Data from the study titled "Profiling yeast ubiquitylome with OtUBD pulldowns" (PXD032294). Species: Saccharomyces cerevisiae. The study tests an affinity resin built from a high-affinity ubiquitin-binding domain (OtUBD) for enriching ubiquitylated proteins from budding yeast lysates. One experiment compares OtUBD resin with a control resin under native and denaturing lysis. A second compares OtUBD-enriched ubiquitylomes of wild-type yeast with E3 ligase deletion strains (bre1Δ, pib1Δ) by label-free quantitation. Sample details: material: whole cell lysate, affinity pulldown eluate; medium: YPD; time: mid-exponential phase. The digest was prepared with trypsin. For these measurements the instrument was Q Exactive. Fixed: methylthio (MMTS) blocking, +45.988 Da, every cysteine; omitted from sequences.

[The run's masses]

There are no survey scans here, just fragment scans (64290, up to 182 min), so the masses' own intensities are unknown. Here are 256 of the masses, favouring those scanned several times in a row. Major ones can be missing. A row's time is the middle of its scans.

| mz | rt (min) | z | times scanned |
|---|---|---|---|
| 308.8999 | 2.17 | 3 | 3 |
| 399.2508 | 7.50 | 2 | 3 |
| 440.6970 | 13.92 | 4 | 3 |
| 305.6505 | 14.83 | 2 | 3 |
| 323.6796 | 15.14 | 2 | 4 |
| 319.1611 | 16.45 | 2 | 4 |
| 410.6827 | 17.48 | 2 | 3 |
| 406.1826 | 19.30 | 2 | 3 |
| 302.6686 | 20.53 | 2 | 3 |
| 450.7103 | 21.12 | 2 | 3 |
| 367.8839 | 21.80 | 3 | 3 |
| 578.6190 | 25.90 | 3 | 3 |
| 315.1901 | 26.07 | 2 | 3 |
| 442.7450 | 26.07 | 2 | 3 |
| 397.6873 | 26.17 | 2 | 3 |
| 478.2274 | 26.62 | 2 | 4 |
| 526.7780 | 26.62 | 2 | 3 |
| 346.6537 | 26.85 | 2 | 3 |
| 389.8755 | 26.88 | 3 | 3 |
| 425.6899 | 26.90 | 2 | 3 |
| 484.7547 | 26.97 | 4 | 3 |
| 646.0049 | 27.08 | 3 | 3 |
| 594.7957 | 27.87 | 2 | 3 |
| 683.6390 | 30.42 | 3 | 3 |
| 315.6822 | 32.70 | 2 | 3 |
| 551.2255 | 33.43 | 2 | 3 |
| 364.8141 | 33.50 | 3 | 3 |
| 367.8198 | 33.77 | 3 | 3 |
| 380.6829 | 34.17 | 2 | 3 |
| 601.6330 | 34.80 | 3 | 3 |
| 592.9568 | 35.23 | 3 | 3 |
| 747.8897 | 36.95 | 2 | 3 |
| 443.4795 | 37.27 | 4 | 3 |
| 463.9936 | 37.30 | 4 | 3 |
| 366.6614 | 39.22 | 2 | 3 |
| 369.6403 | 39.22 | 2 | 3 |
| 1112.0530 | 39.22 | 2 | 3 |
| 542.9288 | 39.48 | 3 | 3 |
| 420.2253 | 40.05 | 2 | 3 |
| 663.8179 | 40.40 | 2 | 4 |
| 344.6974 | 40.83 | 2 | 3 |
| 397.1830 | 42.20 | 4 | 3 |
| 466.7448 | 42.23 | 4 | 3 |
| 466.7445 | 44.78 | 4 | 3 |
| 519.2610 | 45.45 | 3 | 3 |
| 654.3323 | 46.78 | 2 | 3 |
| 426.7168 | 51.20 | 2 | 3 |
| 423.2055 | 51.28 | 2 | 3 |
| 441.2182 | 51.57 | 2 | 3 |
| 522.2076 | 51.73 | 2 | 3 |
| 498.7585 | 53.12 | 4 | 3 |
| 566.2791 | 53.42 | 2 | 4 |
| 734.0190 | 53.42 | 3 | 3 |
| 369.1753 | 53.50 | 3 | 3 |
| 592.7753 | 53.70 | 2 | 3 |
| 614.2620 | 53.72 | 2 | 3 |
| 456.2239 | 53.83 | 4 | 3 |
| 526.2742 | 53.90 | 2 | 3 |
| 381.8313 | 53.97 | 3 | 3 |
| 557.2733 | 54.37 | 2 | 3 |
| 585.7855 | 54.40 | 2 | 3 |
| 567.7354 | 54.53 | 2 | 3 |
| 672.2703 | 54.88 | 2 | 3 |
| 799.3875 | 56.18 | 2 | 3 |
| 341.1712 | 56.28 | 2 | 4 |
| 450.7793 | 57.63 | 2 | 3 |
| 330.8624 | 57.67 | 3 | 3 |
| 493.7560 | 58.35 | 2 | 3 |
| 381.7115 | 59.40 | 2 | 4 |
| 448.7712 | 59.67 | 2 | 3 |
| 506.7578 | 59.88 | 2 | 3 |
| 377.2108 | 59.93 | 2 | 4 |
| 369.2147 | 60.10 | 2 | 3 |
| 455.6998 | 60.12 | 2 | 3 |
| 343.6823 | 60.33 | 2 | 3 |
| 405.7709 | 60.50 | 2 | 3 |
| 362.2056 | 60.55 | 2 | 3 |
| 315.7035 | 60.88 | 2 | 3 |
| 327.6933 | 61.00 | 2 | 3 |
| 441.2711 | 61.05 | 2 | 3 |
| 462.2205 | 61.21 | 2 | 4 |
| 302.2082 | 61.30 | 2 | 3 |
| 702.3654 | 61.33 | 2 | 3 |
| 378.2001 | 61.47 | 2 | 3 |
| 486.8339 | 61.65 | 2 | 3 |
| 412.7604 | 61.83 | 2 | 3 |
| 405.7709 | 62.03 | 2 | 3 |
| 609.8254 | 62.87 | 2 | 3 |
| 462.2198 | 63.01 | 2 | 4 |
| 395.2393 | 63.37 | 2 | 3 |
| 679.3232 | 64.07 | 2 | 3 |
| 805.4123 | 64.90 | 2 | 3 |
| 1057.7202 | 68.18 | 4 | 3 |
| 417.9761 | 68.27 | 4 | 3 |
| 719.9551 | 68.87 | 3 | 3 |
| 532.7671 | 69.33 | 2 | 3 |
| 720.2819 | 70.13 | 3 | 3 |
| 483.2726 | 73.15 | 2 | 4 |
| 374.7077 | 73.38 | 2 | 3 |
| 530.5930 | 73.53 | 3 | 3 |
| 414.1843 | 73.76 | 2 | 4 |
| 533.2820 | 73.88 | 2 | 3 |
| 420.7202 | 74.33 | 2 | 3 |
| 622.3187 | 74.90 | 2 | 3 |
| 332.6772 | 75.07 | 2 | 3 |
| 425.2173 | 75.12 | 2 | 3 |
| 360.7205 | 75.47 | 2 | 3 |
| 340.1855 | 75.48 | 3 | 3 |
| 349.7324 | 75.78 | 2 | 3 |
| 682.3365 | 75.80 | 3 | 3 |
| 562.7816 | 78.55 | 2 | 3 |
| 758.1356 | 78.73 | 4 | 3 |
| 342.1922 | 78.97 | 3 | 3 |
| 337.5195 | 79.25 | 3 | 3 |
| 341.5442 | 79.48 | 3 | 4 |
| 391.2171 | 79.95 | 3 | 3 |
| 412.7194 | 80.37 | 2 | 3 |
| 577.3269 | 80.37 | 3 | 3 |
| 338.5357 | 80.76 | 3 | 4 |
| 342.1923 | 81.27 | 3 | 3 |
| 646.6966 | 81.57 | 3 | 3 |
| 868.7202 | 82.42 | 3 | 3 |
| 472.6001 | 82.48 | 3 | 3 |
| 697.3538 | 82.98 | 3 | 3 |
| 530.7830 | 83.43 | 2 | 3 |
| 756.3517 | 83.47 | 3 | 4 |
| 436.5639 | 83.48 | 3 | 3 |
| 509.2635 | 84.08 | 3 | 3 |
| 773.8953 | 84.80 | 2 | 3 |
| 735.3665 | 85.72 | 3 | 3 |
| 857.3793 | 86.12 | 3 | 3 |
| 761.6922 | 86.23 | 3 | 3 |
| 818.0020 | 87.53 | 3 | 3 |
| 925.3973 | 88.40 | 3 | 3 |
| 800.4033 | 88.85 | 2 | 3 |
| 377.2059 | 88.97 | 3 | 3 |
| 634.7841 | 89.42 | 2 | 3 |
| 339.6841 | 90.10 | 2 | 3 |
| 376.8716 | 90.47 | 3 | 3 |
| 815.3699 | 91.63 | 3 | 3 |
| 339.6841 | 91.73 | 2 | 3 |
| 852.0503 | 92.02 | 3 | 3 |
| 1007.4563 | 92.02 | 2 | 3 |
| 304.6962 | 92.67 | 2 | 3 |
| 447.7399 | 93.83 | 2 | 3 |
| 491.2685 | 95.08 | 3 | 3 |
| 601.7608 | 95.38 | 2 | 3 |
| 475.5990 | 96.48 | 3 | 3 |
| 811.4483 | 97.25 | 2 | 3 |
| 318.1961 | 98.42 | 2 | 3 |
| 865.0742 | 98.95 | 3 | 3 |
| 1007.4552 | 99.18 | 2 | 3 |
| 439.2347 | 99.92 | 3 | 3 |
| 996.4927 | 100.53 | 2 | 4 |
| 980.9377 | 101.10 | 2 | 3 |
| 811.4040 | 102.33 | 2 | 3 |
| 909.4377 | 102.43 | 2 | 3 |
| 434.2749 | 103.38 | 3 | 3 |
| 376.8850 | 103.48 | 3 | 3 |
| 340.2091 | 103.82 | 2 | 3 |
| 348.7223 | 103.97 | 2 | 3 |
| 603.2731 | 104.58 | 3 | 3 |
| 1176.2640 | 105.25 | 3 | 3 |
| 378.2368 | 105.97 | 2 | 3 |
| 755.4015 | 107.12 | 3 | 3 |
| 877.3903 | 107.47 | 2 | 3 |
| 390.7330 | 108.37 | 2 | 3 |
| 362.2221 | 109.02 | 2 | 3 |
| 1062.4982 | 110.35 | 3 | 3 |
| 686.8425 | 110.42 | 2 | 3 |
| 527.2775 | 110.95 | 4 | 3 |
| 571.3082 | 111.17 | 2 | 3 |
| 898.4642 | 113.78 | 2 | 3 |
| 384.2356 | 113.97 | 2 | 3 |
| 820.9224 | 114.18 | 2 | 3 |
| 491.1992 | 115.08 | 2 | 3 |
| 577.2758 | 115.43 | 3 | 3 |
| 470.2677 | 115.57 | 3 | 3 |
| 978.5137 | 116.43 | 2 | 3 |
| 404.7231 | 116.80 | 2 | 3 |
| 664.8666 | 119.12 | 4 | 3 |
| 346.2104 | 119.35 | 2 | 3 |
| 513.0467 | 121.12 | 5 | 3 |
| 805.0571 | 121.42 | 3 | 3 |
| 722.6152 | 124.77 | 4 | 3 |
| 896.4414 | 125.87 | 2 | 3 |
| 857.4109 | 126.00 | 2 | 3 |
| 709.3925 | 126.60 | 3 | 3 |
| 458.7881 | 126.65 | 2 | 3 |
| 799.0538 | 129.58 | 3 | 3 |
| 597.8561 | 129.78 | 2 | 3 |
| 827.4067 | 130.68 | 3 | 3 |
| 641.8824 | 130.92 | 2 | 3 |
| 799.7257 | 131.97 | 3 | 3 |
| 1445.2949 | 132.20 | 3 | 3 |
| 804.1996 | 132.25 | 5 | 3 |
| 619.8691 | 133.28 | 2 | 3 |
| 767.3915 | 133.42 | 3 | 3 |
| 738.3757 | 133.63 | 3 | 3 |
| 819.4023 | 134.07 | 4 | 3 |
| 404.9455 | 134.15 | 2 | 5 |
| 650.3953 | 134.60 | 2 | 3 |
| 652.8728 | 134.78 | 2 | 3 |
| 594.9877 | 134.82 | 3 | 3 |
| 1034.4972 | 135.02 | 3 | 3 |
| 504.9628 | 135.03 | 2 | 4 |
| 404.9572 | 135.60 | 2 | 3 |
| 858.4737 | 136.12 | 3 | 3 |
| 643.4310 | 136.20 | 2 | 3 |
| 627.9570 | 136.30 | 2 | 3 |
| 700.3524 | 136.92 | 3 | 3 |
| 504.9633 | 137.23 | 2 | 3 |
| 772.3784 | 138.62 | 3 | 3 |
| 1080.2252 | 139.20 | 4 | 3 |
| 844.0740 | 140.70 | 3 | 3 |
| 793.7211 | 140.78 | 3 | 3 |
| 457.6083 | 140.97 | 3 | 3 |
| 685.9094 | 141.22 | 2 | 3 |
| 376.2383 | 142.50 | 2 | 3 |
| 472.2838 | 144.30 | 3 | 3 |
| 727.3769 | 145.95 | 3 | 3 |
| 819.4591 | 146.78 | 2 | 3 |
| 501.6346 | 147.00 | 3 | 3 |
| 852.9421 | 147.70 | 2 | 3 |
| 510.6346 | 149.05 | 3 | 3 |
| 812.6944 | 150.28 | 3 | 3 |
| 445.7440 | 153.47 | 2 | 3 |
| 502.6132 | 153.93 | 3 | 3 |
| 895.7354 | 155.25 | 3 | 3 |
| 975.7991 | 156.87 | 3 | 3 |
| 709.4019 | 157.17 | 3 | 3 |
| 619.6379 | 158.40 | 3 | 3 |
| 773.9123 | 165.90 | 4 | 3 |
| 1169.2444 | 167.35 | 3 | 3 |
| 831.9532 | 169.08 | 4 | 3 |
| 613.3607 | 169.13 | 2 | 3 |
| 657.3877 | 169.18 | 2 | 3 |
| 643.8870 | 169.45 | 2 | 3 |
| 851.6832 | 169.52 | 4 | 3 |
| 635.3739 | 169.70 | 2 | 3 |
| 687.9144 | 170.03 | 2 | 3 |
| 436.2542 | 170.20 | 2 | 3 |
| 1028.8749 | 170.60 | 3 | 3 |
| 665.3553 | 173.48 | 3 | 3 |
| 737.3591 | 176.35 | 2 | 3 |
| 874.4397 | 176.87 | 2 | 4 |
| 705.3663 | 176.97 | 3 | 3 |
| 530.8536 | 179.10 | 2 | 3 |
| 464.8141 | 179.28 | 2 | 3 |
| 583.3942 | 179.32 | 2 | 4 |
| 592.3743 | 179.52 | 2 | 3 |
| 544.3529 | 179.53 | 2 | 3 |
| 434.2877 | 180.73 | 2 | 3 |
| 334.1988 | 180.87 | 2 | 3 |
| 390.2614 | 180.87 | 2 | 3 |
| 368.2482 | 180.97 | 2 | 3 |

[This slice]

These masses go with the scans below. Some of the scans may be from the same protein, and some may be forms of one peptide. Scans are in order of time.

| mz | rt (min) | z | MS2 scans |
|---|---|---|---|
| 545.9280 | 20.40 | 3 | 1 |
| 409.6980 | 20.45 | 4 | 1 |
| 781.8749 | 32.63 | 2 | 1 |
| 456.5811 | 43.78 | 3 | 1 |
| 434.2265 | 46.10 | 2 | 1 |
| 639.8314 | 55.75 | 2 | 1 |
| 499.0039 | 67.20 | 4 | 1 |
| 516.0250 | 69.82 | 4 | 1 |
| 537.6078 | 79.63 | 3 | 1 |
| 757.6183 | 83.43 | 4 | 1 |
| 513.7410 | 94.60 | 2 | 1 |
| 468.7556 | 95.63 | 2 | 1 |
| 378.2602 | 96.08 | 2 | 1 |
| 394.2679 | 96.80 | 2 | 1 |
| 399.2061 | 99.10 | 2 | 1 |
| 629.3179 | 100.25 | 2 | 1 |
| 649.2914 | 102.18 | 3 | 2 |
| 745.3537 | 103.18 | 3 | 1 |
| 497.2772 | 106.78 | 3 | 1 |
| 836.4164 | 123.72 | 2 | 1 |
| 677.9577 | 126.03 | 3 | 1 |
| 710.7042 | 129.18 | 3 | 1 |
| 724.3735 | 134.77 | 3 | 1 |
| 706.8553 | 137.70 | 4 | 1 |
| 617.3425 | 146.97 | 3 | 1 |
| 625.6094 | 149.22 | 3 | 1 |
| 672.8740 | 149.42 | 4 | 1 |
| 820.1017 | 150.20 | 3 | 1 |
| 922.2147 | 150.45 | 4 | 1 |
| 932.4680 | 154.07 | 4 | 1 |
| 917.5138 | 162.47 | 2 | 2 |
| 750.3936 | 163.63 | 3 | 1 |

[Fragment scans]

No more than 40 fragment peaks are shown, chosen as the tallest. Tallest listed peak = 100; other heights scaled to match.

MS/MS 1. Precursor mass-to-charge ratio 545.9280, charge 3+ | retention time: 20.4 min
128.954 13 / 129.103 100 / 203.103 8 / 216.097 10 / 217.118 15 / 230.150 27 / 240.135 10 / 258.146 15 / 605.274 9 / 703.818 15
Fragment annotation: y3++ (203.103), y5 (605.274), y12++ (703.818), b2 (230.150), y1-H2O (129.103), y2-H2O (258.146)
Leading candidate: TKTEEEKNAEAEEK (confidence 60%)
Protein: Nucleolar complex protein 14 (NOP14, Q99207), if the peptide is right

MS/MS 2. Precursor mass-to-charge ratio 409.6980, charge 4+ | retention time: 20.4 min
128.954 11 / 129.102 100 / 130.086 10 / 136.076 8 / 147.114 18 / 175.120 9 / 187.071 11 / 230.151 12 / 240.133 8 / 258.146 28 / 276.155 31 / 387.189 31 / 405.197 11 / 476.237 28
Fragment annotation: y1 (147.114), y2 (276.155), y3 (405.197), y4 (476.237), b2 (230.151), y1-H2O (129.102), y1-NH3 (130.086), y2-H2O (258.146), y3-H2O (387.189)
Leading candidate: TKTEEEKNAEAEEK (confidence 90%)
Protein: Nucleolar complex protein 14 (NOP14, Q99207)

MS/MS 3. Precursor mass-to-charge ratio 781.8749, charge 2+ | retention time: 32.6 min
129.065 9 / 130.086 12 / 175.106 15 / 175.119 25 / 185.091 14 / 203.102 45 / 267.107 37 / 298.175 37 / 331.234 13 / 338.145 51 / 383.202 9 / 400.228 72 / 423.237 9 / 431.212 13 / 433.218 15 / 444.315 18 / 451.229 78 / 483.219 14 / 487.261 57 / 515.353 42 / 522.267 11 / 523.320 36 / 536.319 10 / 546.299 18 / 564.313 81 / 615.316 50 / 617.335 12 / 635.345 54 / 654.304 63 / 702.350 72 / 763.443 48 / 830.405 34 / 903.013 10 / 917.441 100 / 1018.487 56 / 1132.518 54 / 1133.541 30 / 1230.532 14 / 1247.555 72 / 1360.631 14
Fragment annotation: y1 (175.119), y3 (400.228), y4 (487.261), y6 (615.316), y7 (702.350), y8 (830.405), y9 (917.441), y10 (1018.487), y11 (1132.518), y12 (1247.555), y13 (1360.631), b2 (203.102), b4 (431.212), y3-NH3 (383.202), y12-NH3 (1230.532), b2-H2O (185.091), b3-H2O (298.175), a2 (175.106), internal GA (129.065)
Leading candidate: TTIDNTSQSGASPQR (confidence 99%)
Protein: KH domain-containing protein YLL032C (YLL032C, Q07834)

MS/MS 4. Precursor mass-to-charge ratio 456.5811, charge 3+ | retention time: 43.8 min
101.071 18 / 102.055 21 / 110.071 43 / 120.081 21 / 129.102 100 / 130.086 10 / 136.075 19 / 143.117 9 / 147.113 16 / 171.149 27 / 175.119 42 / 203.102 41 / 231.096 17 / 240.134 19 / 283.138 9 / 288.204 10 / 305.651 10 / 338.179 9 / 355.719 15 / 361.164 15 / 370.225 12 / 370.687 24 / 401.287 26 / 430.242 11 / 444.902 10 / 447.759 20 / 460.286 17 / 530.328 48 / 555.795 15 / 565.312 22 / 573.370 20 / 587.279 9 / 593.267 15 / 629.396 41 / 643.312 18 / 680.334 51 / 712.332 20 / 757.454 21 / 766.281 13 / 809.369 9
Fragment annotation: y1 (175.119), y2 (288.204), y3 (401.287), y4 (530.328), y5 (629.396), y6 (757.454), y7++ (447.759), y9++ (555.795), y6-H2O++ (370.225), b2-H2O (240.134), b5-H2O (593.267), b6-H2O++ (361.164), a1 (102.055), Q immonium (101.071), H immonium (110.071)
Leading candidate: EKSEHQVELIR (confidence 99%)
Protein: Protein BMH2 (BMH2, P34730)

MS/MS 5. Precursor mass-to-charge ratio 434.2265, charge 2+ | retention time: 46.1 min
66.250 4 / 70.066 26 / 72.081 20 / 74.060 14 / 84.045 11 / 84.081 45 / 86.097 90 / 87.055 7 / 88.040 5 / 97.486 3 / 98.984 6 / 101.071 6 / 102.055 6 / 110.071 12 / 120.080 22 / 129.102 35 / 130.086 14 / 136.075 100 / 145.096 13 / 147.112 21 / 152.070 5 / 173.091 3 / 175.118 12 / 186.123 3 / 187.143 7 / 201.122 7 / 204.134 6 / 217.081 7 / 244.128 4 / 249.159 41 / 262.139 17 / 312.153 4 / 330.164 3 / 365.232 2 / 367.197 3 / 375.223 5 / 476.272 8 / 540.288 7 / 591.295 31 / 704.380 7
Fragment annotation: y1 (147.112), y2 (262.139), y3 (375.223), y4 (476.272), y5 (591.295), y6 (704.380), y1-H2O (129.102), y1-NH3 (130.086), y2-H2O (244.128), a2 (249.159), internal DT (217.081), internal IDT-H2O (312.153), internal IDT (330.164), T immonium (74.060), K-NH3 immonium (84.081), L/I immonium (86.097), D immonium (88.040), Y immonium (136.075)
Leading candidate: YIDTIDK (confidence 99%)
Protein: Vacuolar protein sorting-associated protein 75 (VPS75, P53853)

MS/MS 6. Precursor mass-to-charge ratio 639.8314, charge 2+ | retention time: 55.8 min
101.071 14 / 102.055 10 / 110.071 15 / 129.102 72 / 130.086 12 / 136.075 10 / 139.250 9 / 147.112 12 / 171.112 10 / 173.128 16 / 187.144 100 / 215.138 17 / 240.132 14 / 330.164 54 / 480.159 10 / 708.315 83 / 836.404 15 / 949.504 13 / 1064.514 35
Fragment annotation: y1 (147.112), y6 (708.315), y7 (836.404), y8 (949.504), y9 (1064.514), b2 (215.138), b3 (330.164), y1-H2O (129.102), y1-NH3 (130.086), a2 (187.144), E immonium (102.055), Y immonium (136.075)
Leading candidate: TLDIKPGYEDK (confidence 99%)
Protein: ATP-dependent permease PDR12 (PDR12, Q02785)

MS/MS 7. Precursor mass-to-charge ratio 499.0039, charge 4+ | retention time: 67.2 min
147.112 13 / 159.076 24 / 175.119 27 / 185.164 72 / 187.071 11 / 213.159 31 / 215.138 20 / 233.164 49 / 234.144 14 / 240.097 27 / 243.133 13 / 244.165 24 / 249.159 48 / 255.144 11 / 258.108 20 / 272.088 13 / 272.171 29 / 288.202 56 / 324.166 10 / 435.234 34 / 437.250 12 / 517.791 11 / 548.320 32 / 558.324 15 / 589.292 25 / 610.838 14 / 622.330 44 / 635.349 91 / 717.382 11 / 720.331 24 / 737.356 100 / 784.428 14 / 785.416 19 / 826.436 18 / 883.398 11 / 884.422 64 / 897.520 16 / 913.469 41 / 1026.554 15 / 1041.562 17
Fragment annotation: y1 (175.119), y2 (288.202), y5 (589.292), y6 (717.382), y9 (1041.562)
Leading candidate: LGEIEEGHSPNIKGEDLR (confidence 90%)
Protein: Altered inheritance of mitochondria protein 39, mitochondrial (AIM39, Q08223)

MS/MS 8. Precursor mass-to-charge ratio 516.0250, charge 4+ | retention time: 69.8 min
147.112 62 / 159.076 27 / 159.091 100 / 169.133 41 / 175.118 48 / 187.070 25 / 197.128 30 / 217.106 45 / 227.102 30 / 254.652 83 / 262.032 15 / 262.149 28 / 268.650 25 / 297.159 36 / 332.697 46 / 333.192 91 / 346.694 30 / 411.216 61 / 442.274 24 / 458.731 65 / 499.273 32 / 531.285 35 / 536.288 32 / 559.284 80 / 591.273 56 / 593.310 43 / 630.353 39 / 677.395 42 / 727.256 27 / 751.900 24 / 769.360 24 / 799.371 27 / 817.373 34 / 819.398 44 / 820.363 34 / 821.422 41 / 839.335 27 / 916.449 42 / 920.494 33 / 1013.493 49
Fragment annotation: y1 (147.112), y2 (333.192), y4 (559.284), y6 (817.373), y7 (916.449), y7++ (458.731), y8 (1013.493), b4 (536.288), b4++ (268.650), b5 (593.310), b5++ (297.159), b6++ (346.694), b7 (821.422), b7++ (411.216), b8 (920.494), b13++ (751.900), y6-H2O (799.371), internal PV-CO (169.133), internal PV (197.128), internal EP (227.102), W immonium (159.091)
Leading candidate: LREHGVEVKPVEEPEWK (confidence 99%)
Protein: Inositol hexakisphosphate and diphosphoinositol-pentakisphosphate kinase (VIP1, Q06685)

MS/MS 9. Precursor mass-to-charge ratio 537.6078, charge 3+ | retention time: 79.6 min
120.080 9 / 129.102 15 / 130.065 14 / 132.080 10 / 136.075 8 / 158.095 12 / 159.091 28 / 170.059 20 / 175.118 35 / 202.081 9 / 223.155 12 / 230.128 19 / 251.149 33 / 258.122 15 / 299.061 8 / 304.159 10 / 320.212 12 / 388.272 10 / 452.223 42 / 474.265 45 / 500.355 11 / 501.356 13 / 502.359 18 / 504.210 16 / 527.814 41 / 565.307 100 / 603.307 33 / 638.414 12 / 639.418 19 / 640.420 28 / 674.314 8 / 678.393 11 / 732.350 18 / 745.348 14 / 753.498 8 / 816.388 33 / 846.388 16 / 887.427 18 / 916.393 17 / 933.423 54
Fragment annotation: y1 (175.118), y2 (304.159), y4 (474.265), y5 (603.307), y6 (732.350), y7 (846.388), y8 (933.423), b2 (251.149), b4 (452.223), b5 (565.307), b6 (678.393), y8-NH3 (916.393), a2 (223.155), internal SN (202.081)
Leading candidate: HLSNILSNEEGIER (confidence 99%)
Protein: ATP-dependent permease PDR12 (PDR12, Q02785)

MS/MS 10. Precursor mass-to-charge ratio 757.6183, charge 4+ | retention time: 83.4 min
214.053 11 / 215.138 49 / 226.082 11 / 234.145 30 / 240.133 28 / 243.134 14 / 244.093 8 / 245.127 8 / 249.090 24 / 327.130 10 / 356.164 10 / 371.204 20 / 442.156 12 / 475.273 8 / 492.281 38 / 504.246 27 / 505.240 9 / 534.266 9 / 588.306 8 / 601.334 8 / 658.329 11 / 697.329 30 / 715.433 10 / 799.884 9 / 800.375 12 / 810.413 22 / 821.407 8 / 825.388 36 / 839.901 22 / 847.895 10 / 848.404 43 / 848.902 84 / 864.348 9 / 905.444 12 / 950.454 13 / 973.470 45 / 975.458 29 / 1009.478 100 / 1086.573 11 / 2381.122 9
Fragment annotation: y2 (234.145), y3 (371.204), y4 (534.266), y5 (697.329), y6 (810.413), y7 (973.470), y8 (1086.573), y16++ (975.458), b2 (249.090), b7 (821.407), b8 (950.454), b10++ (588.306), b16-H2O++ (905.444), internal PFVEK (601.334)
Leading candidate: TM[+15.9949]TKPFVEKPVDGEDHNIYIYYHSK (confidence 99%)
Protein: Inositol hexakisphosphate and diphosphoinositol-pentakisphosphate kinase (VIP1, Q06685)

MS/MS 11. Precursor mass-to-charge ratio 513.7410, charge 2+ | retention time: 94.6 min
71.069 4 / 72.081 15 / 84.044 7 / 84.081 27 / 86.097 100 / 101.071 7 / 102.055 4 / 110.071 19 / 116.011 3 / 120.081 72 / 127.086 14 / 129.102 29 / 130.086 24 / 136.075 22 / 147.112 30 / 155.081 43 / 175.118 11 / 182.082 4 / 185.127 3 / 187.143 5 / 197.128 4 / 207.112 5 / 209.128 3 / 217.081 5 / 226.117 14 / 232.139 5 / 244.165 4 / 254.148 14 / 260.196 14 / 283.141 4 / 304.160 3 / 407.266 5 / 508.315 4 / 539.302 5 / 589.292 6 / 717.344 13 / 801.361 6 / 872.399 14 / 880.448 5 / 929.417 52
Fragment annotation: y1 (147.112), y2 (260.196), y3 (407.266), y4 (508.315), y7 (801.361), y8 (872.399), y9 (929.417), b2 (155.081), b3 (226.117), b4 (283.141), y1-H2O (129.102), y1-NH3 (130.086), a2 (127.086), K-NH3 immonium (84.081), L/I immonium (86.097), F immonium (120.081)
Leading candidate: PGAGCSTFLK (confidence 80%); PGAGCTSFLK (confidence 20%)
Protein: ATP-dependent permease PDR12 (PDR12, Q02785), if the peptide is right

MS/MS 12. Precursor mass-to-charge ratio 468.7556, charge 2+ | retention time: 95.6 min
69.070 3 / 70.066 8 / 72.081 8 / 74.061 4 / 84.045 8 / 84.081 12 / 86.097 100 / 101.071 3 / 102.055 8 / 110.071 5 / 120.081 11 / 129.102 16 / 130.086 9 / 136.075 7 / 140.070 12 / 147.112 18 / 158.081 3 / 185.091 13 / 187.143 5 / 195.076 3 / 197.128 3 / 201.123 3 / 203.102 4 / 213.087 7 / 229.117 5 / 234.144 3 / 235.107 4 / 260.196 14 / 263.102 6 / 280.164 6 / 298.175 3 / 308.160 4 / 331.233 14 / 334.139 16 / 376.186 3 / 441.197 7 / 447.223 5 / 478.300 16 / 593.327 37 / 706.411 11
Fragment annotation: y1 (147.112), y2 (260.196), y3 (331.233), y4 (478.300), y5 (593.327), y6 (706.411), y1-H2O (129.102), y1-NH3 (130.086), b2-H2O (213.087), b4-H2O (441.197), a1 (102.055), a2 (203.102), internal ID-CO (201.123), internal ID (229.117), internal DF-CO (235.107), internal DF (263.102), internal DFA (334.139), internal IDF (376.186), internal IDFA (447.223), T immonium (74.061), E-H2O immonium (84.045), K-NH3 immonium (84.081), L/I immonium (86.097), F immonium (120.081)
Leading candidate: ETIDFALK (confidence 99%)
Protein: ATP-dependent permease PDR12 (PDR12, Q02785)

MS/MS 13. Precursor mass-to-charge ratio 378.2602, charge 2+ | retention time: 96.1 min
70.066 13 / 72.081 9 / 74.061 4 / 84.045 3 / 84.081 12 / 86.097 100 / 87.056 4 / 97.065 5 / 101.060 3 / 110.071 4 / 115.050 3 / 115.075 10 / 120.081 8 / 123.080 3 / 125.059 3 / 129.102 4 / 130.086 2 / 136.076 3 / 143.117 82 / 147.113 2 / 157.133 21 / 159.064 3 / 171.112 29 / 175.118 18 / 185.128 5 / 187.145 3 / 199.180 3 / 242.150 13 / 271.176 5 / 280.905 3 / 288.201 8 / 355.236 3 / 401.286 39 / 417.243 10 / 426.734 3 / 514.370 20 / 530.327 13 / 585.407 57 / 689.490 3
Fragment annotation: y1 (175.118), y2 (288.201), y3 (401.286), y4 (514.370), y5 (585.407), b2 (171.112), b3 (242.150), b4 (355.236), y2-NH3 (271.176), a2 (143.117), internal LA-CO (157.133), internal LA (185.128), L/I immonium (86.097)
Leading candidate: GLAIIIR (confidence 99%)
Protein: Inositol hexakisphosphate and diphosphoinositol-pentakisphosphate kinase (VIP1, Q06685)

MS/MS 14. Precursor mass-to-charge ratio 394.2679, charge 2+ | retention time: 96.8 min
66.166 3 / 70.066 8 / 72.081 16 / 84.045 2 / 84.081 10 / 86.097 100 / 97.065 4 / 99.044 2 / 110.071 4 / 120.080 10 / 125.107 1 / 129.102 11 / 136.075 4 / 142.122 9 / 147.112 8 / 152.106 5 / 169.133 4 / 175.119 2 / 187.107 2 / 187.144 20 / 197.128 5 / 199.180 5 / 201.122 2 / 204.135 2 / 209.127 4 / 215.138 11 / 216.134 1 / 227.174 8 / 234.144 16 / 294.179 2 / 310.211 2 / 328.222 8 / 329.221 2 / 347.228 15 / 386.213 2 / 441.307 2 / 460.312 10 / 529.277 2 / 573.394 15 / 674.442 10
Fragment annotation: y1 (147.112), y2 (234.144), y3 (347.228), y4 (460.312), y5 (573.394), y6 (674.442), b2 (215.138), b3 (328.222), b4 (441.307), y1-H2O (129.102), y2-H2O (216.134), y3-H2O (329.221), b2-H2O (197.128), b3-H2O (310.211), a2 (187.144), internal LL-CO (199.180), internal LS (201.122), internal LL (227.174), K-NH3 immonium (84.081), L/I immonium (86.097)
Leading candidate: LTLLLSK (confidence 99%)
Protein: GTPase-activating protein GYP7 (GYP7, P48365)

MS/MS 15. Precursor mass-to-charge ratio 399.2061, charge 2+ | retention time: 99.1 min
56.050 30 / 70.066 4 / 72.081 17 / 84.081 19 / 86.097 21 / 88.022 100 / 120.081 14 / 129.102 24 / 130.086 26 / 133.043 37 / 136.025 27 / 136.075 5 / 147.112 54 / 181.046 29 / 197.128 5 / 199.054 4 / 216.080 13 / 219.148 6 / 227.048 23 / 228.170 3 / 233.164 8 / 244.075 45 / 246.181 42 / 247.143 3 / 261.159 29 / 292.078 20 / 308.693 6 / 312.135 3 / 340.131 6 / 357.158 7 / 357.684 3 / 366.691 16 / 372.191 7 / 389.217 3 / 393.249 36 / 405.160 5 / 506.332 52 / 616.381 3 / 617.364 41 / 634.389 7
Fragment annotation: none
Leading candidate: no confident match

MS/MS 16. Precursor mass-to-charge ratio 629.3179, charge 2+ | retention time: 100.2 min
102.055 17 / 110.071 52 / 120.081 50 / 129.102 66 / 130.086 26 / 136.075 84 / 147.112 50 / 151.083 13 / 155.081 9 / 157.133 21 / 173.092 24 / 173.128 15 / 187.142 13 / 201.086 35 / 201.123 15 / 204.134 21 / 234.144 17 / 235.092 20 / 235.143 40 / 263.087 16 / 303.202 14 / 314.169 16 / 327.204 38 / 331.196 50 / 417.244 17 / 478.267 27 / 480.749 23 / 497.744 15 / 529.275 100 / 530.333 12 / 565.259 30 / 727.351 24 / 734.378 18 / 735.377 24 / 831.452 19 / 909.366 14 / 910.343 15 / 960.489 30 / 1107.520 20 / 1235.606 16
Fragment annotation: y1 (147.112), y2 (234.144), y3 (331.196), y6 (735.377), y8 (960.489), y8++ (480.749), y9++ (529.275), b2 (201.086), y1-H2O (129.102), y1-NH3 (130.086), y3-NH3 (314.169), a1 (102.055), a2 (173.092), internal PPQFAW (727.351), F immonium (120.081)
Leading candidate: EAPPQFAWPSK (confidence 99%)
Protein: Inositol hexakisphosphate and diphosphoinositol-pentakisphosphate kinase (VIP1, Q06685)

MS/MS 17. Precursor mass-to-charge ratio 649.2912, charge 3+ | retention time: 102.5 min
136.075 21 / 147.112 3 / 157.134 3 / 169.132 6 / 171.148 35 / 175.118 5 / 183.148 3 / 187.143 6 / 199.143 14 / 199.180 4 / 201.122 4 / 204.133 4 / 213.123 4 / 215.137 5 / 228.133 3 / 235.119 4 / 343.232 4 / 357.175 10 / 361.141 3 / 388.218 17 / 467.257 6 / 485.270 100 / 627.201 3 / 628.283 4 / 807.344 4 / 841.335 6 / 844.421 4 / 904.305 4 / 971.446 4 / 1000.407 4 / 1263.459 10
Fragment annotation: y1 (147.112), y2 (204.133), y4 (388.218), y5 (485.270), y8 (844.421), b2 (199.143), y5-H2O (467.257), a2 (171.148), internal NI (228.133), internal PH (235.119), Y immonium (136.075)
Leading candidate: VVCNPHEYNIMDPPSGK (confidence 90%)
Protein: ATP-dependent permease PDR12 (PDR12, Q02785)

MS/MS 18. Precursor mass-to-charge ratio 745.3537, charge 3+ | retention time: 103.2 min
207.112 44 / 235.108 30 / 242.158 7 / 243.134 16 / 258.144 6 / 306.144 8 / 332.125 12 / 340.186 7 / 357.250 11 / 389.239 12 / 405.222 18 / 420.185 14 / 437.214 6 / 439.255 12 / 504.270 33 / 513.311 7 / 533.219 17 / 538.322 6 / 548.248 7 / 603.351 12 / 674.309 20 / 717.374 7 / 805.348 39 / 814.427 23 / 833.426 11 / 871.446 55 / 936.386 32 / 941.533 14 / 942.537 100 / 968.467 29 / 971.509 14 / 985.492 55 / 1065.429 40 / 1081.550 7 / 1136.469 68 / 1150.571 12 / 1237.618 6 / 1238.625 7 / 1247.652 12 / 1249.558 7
Fragment annotation: y3 (389.239), y4 (504.270), y6 (717.374), y7 (814.427), y8 (871.446), y9 (985.492), b6 (674.309), b7 (805.348), b8 (936.386), b9 (1065.429), b9++ (533.219), b10 (1136.469), b11 (1249.558), y2-H2O (258.144), y9-NH3 (968.467), y10-NH3 (1081.550), internal LE (243.134), internal MEA (332.125)
Leading candidate: TASREEMMEALNGPNVDLEK (confidence 99%)
Protein: ATP-dependent permease PDR12 (PDR12, Q02785)

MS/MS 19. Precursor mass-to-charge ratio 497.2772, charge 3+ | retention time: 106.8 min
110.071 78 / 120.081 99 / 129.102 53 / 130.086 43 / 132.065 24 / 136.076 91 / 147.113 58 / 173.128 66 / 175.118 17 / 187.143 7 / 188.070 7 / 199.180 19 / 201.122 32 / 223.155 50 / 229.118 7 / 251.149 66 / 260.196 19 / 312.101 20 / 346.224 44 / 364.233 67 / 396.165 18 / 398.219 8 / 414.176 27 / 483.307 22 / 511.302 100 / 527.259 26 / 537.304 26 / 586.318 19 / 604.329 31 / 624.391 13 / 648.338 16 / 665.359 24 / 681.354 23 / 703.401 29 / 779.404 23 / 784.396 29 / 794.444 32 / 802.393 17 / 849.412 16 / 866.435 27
Fragment annotation: y1 (147.113), y2 (260.196), y4 (537.304), y5 (665.359), y6 (779.404), y7 (866.435), b2 (251.149), b3 (364.233), b4 (511.302), b5 (624.391), y1-H2O (129.102), y1-NH3 (130.086), y5-NH3 (648.338), y7-NH3 (849.412), b3-H2O (346.224), a2 (223.155), a4 (483.307), internal LS-CO (173.128), internal LS (201.122), H immonium (110.071), F immonium (120.081), Y immonium (136.076)
Leading candidate: HIIFLSNQNYLK (confidence 99%)
Protein: Nucleolar complex protein 14 (NOP14, Q99207)

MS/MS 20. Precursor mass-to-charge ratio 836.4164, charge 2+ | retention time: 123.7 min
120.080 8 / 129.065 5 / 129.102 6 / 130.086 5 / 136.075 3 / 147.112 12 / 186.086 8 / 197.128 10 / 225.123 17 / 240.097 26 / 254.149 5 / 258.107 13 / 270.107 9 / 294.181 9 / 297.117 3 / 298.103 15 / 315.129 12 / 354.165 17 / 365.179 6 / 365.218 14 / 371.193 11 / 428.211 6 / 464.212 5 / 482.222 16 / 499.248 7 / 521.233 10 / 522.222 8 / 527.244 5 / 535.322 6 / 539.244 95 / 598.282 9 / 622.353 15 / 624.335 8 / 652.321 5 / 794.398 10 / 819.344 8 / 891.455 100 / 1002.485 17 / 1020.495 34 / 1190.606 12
Fragment annotation: y1 (147.112), y2 (294.181), y3 (365.218), y5 (535.322), y6 (622.353), y8 (794.398), y9 (891.455), y10 (1020.495), y12 (1190.606), b2 (225.123), b3 (354.165), b4 (482.222), b5 (539.244), y1-H2O (129.102), y1-NH3 (130.086), y10-H2O (1002.485), b4-H2O (464.212), b5-H2O (521.233), b5-NH3 (522.222), a2 (197.128), internal QG (186.086), internal EQ-H2O (240.097), internal EQ (258.107), internal PGD (270.107), internal EQG-H2O (297.117), internal EQG (315.129), internal LEQ (371.193), internal LEQG (428.211), internal PGDSGI (527.244), F immonium (120.080)
Leading candidate: [-17.0265]-QLEQGIEPGDSGIAFK (confidence 99%)
Protein: ATP-dependent permease PDR12 (PDR12, Q02785)

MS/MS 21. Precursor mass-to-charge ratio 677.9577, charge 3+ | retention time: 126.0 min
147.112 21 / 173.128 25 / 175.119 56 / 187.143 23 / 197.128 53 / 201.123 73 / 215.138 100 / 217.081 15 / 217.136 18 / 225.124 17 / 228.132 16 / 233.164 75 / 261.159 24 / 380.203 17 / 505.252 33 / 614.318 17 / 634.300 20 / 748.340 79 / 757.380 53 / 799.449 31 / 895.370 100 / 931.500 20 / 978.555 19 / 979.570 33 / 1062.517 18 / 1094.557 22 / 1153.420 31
Fragment annotation: y1 (175.119), y4 (505.252), y5 (634.300), y6 (748.340), y14++ (895.370), b2-H2O (225.124), b9-H2O (1153.420), a2 (215.138), internal LS-CO (173.128), internal LS (201.123), internal SE (217.081)
Leading candidate: ELSEECRDYINEMQAR (confidence 90%)
Protein: Nucleolar complex protein 14 (NOP14, Q99207)

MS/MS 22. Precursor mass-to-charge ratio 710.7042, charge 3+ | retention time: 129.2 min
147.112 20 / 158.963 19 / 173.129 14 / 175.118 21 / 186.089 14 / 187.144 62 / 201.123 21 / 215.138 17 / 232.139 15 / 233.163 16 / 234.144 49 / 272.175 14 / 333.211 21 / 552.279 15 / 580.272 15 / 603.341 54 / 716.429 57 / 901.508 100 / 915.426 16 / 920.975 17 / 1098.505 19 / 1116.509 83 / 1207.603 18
Fragment annotation: y1 (147.112), y2 (234.144), y3 (333.211), y6 (603.341), y7 (716.429), y9 (901.508), b8 (915.426), b10 (1116.509), b10-H2O (1098.505)
Leading candidate: FTFHPVDASNIGQLGNVVSK (confidence 90%)
Protein: Alpha-1,3-mannosyltransferase MNT2 (MNT2, P53059)

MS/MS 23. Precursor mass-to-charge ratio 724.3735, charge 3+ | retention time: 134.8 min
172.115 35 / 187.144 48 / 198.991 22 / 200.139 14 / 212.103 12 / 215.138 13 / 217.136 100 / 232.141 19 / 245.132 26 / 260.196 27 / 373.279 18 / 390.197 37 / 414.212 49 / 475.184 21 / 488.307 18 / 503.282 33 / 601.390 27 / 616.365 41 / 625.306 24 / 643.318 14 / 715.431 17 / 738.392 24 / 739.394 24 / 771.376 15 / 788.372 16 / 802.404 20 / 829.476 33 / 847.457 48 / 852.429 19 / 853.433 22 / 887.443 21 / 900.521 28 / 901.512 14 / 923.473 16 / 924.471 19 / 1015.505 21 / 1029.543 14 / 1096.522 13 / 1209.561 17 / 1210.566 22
Fragment annotation: none
Leading candidate: not identified

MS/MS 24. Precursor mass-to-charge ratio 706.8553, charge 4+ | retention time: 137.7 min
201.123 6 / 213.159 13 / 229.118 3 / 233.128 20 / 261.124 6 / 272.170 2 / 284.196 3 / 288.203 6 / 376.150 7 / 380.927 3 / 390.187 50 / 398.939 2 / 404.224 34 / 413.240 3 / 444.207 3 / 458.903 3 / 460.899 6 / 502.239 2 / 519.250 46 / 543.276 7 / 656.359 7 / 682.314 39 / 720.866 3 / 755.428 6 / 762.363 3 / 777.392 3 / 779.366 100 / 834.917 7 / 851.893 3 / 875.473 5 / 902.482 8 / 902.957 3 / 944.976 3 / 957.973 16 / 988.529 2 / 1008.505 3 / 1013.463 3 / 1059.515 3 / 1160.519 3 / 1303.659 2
Fragment annotation: y4 (404.224), y5 (519.250), y6 (682.314), y7 (779.366), y7++ (390.187), b2 (213.159), b3 (284.196), b4 (413.240), b6 (656.359), b7 (755.428), b11 (1303.659), b12++ (720.866), b14++ (834.917), b16-H2O++ (957.973), internal LD-CO (201.123), internal LD (229.118), internal PY-CO (233.128), internal PY (261.124), internal PYD (376.150), internal AEKD (444.207)
Leading candidate: VIAEKDVFTWNHLDYTIPYDGATR (confidence 99%)
Protein: ATP-dependent permease PDR12 (PDR12, Q02785)

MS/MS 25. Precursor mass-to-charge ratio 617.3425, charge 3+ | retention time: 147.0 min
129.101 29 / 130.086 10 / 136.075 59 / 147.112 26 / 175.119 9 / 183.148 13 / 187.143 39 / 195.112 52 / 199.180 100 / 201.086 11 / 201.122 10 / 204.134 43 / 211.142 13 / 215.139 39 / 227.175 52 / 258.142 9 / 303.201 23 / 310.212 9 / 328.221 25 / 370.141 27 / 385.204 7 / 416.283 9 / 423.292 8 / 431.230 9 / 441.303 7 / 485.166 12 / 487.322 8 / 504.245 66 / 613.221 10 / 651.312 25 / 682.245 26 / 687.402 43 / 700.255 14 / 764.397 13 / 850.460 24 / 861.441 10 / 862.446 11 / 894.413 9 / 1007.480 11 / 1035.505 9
Fragment annotation: y1 (147.112), y2 (204.134), y3 (303.201), y4 (416.283), y5 (487.322), y7 (687.402), y8 (850.460), b2 (227.175), b3 (328.221), b4 (441.303), y1-H2O (129.101), y1-NH3 (130.086), b3-H2O (310.212), b4-H2O (423.292), a2 (199.180), internal IT-CO (187.143), internal AE (201.086), internal IT (215.139), internal AEAL (385.204), internal LLGM[+15.9949] (431.230), Y immonium (136.075)
Leading candidate: IITLLGM[+15.9949]QNYAEALVGK (confidence 99%)
Protein: ATP-dependent permease PDR12 (PDR12, Q02785)

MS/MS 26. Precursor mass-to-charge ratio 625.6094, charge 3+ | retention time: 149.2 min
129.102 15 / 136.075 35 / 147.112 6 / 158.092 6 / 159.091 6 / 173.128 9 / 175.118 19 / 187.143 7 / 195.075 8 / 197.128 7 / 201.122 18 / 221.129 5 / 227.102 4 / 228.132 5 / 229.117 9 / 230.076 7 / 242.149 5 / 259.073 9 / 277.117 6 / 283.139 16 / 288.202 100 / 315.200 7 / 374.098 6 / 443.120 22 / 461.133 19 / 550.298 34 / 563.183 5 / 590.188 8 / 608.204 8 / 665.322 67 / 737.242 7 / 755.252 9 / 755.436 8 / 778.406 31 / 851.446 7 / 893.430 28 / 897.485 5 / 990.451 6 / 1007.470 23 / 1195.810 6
Fragment annotation: y1 (175.118), y2 (288.202), y4 (550.298), y5 (665.322), y6 (778.406), y7 (893.430), y8 (1007.470), b6 (755.252), y1-NH3 (158.092), y8-NH3 (990.451), b2-H2O (259.073), b3-H2O (374.098), b4-H2O (461.133), b5-H2O (608.204), b6-H2O (737.242), internal DL-CO (201.122), internal IN (228.132), internal DL (229.117), internal ND (230.076), internal FE (277.117)
Leading candidate: EM[+15.9949]DSFEINDLDFDLR (confidence 99%)
Protein: ATP-dependent permease PDR12 (PDR12, Q02785)

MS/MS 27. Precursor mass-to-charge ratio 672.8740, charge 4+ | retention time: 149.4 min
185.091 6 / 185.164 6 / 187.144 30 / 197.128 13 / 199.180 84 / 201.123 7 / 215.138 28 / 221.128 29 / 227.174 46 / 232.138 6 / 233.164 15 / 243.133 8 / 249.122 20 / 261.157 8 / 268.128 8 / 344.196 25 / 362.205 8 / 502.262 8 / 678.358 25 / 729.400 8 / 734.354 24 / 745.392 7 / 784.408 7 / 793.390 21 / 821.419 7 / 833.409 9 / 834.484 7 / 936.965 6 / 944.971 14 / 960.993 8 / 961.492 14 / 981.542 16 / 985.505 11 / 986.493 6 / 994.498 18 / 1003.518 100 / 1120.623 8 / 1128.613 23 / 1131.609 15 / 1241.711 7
Fragment annotation: y5 (678.358), y6 (793.390), y8 (1003.518), y8++ (502.262), y9 (1131.609), y15++ (944.971), y16++ (994.498), b2 (227.174), y8-H2O (985.505), y8-NH3 (986.493), a2 (199.180), internal LT-CO (187.144), internal LT-H2O (197.128), internal LT (215.138), internal TF-CO (221.128), internal FI-CO (233.164), internal TF (249.122), internal FI (261.157), internal LTF-H2O (344.196), internal LTF (362.205)
Leading candidate: ILLTFIVEKENQEKPLDFENIR (confidence 90%)
Protein: Nucleolar complex protein 14 (NOP14, Q99207)

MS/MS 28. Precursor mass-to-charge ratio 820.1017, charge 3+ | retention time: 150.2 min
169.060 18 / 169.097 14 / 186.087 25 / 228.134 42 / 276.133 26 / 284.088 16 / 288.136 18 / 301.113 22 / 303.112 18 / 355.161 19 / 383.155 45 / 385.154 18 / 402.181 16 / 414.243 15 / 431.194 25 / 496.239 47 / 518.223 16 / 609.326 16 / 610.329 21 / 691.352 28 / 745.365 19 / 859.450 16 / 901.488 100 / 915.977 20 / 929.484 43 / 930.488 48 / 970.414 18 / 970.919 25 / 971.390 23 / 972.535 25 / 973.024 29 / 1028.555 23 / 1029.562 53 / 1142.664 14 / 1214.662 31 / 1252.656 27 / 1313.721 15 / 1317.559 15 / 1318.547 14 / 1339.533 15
Fragment annotation: y6 (691.352), y8 (901.488), y11 (1214.662), y12 (1313.721), y17++ (915.977), b2 (228.134), internal MGV (288.136), internal NMG (303.112), internal NMGV (402.181)
Leading candidate: INMGVITGDMLVNAKPLPASFNR (confidence 90%)
Protein: ATP-dependent permease PDR12 (PDR12, Q02785)

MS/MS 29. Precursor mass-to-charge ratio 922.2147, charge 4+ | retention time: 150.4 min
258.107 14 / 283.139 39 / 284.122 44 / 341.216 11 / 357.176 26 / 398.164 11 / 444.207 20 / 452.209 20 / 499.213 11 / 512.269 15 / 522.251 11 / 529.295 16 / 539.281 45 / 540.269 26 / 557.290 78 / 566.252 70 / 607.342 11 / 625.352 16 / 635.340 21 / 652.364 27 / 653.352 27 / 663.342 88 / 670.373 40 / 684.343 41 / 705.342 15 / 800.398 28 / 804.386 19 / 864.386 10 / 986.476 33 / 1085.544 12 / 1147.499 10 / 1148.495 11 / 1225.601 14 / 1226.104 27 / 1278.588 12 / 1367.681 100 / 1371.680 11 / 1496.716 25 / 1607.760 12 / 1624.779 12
Fragment annotation: none
Leading candidate: no confident match

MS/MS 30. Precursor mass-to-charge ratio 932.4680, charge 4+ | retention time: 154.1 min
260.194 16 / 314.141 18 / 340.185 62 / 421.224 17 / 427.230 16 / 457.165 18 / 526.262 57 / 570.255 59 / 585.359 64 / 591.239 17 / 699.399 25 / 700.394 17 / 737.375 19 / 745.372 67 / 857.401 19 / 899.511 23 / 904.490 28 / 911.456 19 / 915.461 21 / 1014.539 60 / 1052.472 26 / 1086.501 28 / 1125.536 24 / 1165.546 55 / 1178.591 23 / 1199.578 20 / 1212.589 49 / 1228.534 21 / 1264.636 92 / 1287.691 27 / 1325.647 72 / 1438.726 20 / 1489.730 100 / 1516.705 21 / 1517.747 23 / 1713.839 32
Fragment annotation: y2 (260.194), y5 (585.359), y6 (699.399), y8 (899.511), y9 (1014.539), y11 (1264.636), y13 (1489.730), y13++ (745.372), b10 (1086.501), b11 (1199.578), b14 (1516.705), b5-H2O (526.262), internal PIE (340.185), internal PQSYD (591.239)
Leading candidate: KGKDDQEDGILTSEPVPIEWPQSYDSINPDLIK (confidence 90%)
Protein: Vacuolar protein sorting-associated protein 75 (VPS75, P53853)

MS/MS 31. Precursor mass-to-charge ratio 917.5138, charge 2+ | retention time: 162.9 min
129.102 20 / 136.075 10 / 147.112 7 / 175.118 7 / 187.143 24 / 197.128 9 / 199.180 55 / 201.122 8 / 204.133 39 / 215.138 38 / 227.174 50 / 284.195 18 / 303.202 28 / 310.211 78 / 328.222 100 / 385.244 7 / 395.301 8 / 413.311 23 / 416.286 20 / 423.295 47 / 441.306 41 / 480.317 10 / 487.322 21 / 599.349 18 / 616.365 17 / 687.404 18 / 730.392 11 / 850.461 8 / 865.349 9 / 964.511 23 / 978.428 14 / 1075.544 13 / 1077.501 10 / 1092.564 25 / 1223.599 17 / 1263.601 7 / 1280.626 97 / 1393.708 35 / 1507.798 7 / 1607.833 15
Compared with scan 25, the neutral mass is about 15.99 Da lighter. Recurring here: that scan's b4, y1, y2, y3, y4, y5, y7 and y8.
Fragment annotation: y1 (147.112), y2 (204.133), y3 (303.202), y4 (416.286), y5 (487.322), y6 (616.365), y7 (687.404), y8 (850.461), y9 (964.511), y10 (1092.564), y11 (1223.599), y12 (1280.626), y13 (1393.708), y15 (1607.833), b2 (227.174), b3 (328.222), b4 (441.306), y1-H2O (129.102), y10-NH3 (1075.544), y12-NH3 (1263.601), b3-H2O (310.211), b4-H2O (423.295), a2 (199.180), a4 (413.311), internal IT-CO (187.143), internal IT-H2O (197.128), internal IT (215.138), internal LLG (284.195), internal TLLG (385.244), Y immonium (136.075)
Leading candidate: IITLLGMQNYAEALVGK (confidence 99%)
Protein: ATP-dependent permease PDR12 (PDR12, Q02785)

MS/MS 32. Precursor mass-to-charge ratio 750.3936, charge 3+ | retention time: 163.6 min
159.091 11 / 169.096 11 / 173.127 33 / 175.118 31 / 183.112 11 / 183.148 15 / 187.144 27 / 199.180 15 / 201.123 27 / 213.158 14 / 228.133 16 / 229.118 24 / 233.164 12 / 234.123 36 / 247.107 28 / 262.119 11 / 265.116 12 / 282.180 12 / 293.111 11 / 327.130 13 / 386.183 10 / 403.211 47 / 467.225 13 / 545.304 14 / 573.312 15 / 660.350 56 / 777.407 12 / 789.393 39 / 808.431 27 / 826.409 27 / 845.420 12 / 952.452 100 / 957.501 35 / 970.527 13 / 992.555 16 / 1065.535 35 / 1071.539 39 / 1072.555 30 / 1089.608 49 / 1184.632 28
Fragment annotation: y1 (175.118), y3 (403.211), y5 (573.312), y6 (660.350), y7 (789.393), y8 (952.452), y9 (1065.535), b4 (467.225), b8 (957.501), b9 (1071.539), b10 (1184.632), y3-NH3 (386.183), b7-H2O (826.409), internal LN (228.133), internal YT-H2O (247.107), internal YT (265.116), internal YE (293.111)
Leading candidate: ESHIYTLLNIIYESGIPMR (confidence 99%)
Protein: Inositol hexakisphosphate and diphosphoinositol-pentakisphosphate kinase (VIP1, Q06685)

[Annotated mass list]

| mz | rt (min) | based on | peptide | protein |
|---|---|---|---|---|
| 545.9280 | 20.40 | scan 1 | TKTEEEKNAEAEEK (uncertain) | NOP14, if the peptide is right |
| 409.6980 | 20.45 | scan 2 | TKTEEEKNAEAEEK | NOP14 |
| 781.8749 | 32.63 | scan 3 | TTIDNTSQSGASPQR | YLL032C |
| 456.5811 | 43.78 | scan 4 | EKSEHQVELIR | BMH2 |
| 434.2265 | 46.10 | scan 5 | YIDTIDK | VPS75 |
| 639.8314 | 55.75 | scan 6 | TLDIKPGYEDK | PDR12 |
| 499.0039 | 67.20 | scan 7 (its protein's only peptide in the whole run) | LGEIEEGHSPNIKGEDLR | AIM39 (rests on one peptide) |
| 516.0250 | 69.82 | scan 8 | LREHGVEVKPVEEPEWK | VIP1 |
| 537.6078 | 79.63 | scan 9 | HLSNILSNEEGIER | PDR12 |
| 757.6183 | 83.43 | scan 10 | TM[+15.9949]TKPFVEKPVDGEDHNIYIYYHSK | VIP1 |
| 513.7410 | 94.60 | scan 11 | PGAGCSTFLK (uncertain) | PDR12, if the peptide is right |
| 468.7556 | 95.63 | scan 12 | ETIDFALK | PDR12 |
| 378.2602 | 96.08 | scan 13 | GLAIIIR | VIP1 |
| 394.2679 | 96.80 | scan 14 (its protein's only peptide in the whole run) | LTLLLSK | GYP7 (rests on one peptide) |
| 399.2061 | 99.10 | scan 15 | unknown | - |
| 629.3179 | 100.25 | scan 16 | EAPPQFAWPSK | VIP1 |
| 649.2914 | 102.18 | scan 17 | VVCNPHEYNIMDPPSGK | PDR12 |
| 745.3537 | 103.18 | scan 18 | TASREEMMEALNGPNVDLEK | PDR12 |
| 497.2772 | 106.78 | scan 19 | HIIFLSNQNYLK | NOP14 |
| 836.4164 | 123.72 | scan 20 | [-17.0265]-QLEQGIEPGDSGIAFK | PDR12 |
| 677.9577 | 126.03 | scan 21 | ELSEECRDYINEMQAR | NOP14 |
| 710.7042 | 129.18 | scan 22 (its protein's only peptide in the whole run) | FTFHPVDASNIGQLGNVVSK | MNT2 (rests on one peptide) |
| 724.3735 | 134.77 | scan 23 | unknown | - |
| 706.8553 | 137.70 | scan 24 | VIAEKDVFTWNHLDYTIPYDGATR | PDR12 |
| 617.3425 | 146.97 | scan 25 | IITLLGM[+15.9949]QNYAEALVGK | PDR12 |
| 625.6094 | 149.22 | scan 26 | EM[+15.9949]DSFEINDLDFDLR | PDR12 |
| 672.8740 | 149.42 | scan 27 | ILLTFIVEKENQEKPLDFENIR | NOP14 |
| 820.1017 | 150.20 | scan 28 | INMGVITGDMLVNAKPLPASFNR | PDR12 |
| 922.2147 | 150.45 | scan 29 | unknown | - |
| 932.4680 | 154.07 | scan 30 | KGKDDQEDGILTSEPVPIEWPQSYDSINPDLIK | VPS75 |
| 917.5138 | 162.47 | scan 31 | IITLLGMQNYAEALVGK | PDR12 |
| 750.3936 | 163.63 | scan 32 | ESHIYTLLNIIYESGIPMR | VIP1 |

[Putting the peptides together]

- Scans 2, 19, 21 and 27: 4 peptides of Nucleolar complex protein 14 (NOP14, Q99207). These scans cover residues 289-302, 432-443, 469-484 and 571-592 of its 810 residues. Scan 1 may belong here too.
- Scans 5 and 30: 2 peptides of Vacuolar protein sorting-associated protein 75 (VPS75, P53853). These scans cover residues 79-85 and 129-161 of its 264 residues.
- Scans 6, 9, 12, 17, 18, 20, 24, 25, 26, 28 and 31: 10 peptides of ATP-dependent permease PDR12 (PDR12, Q02785). These scans cover residues 50-63, 78-92, 102-117, 243-250, 416-426, 815-858, 895-917, 962-978 and 1377-1393 of its 1511 residues. Scan 11 may belong here too.
- Scans 8, 10, 13, 16 and 32: 5 peptides of Inositol hexakisphosphate and diphosphoinositol-pentakisphosphate kinase (VIP1, Q06685). These scans cover residues 314-330, 343-367, 541-547, 744-754 and 991-1009 of its 1146 residues.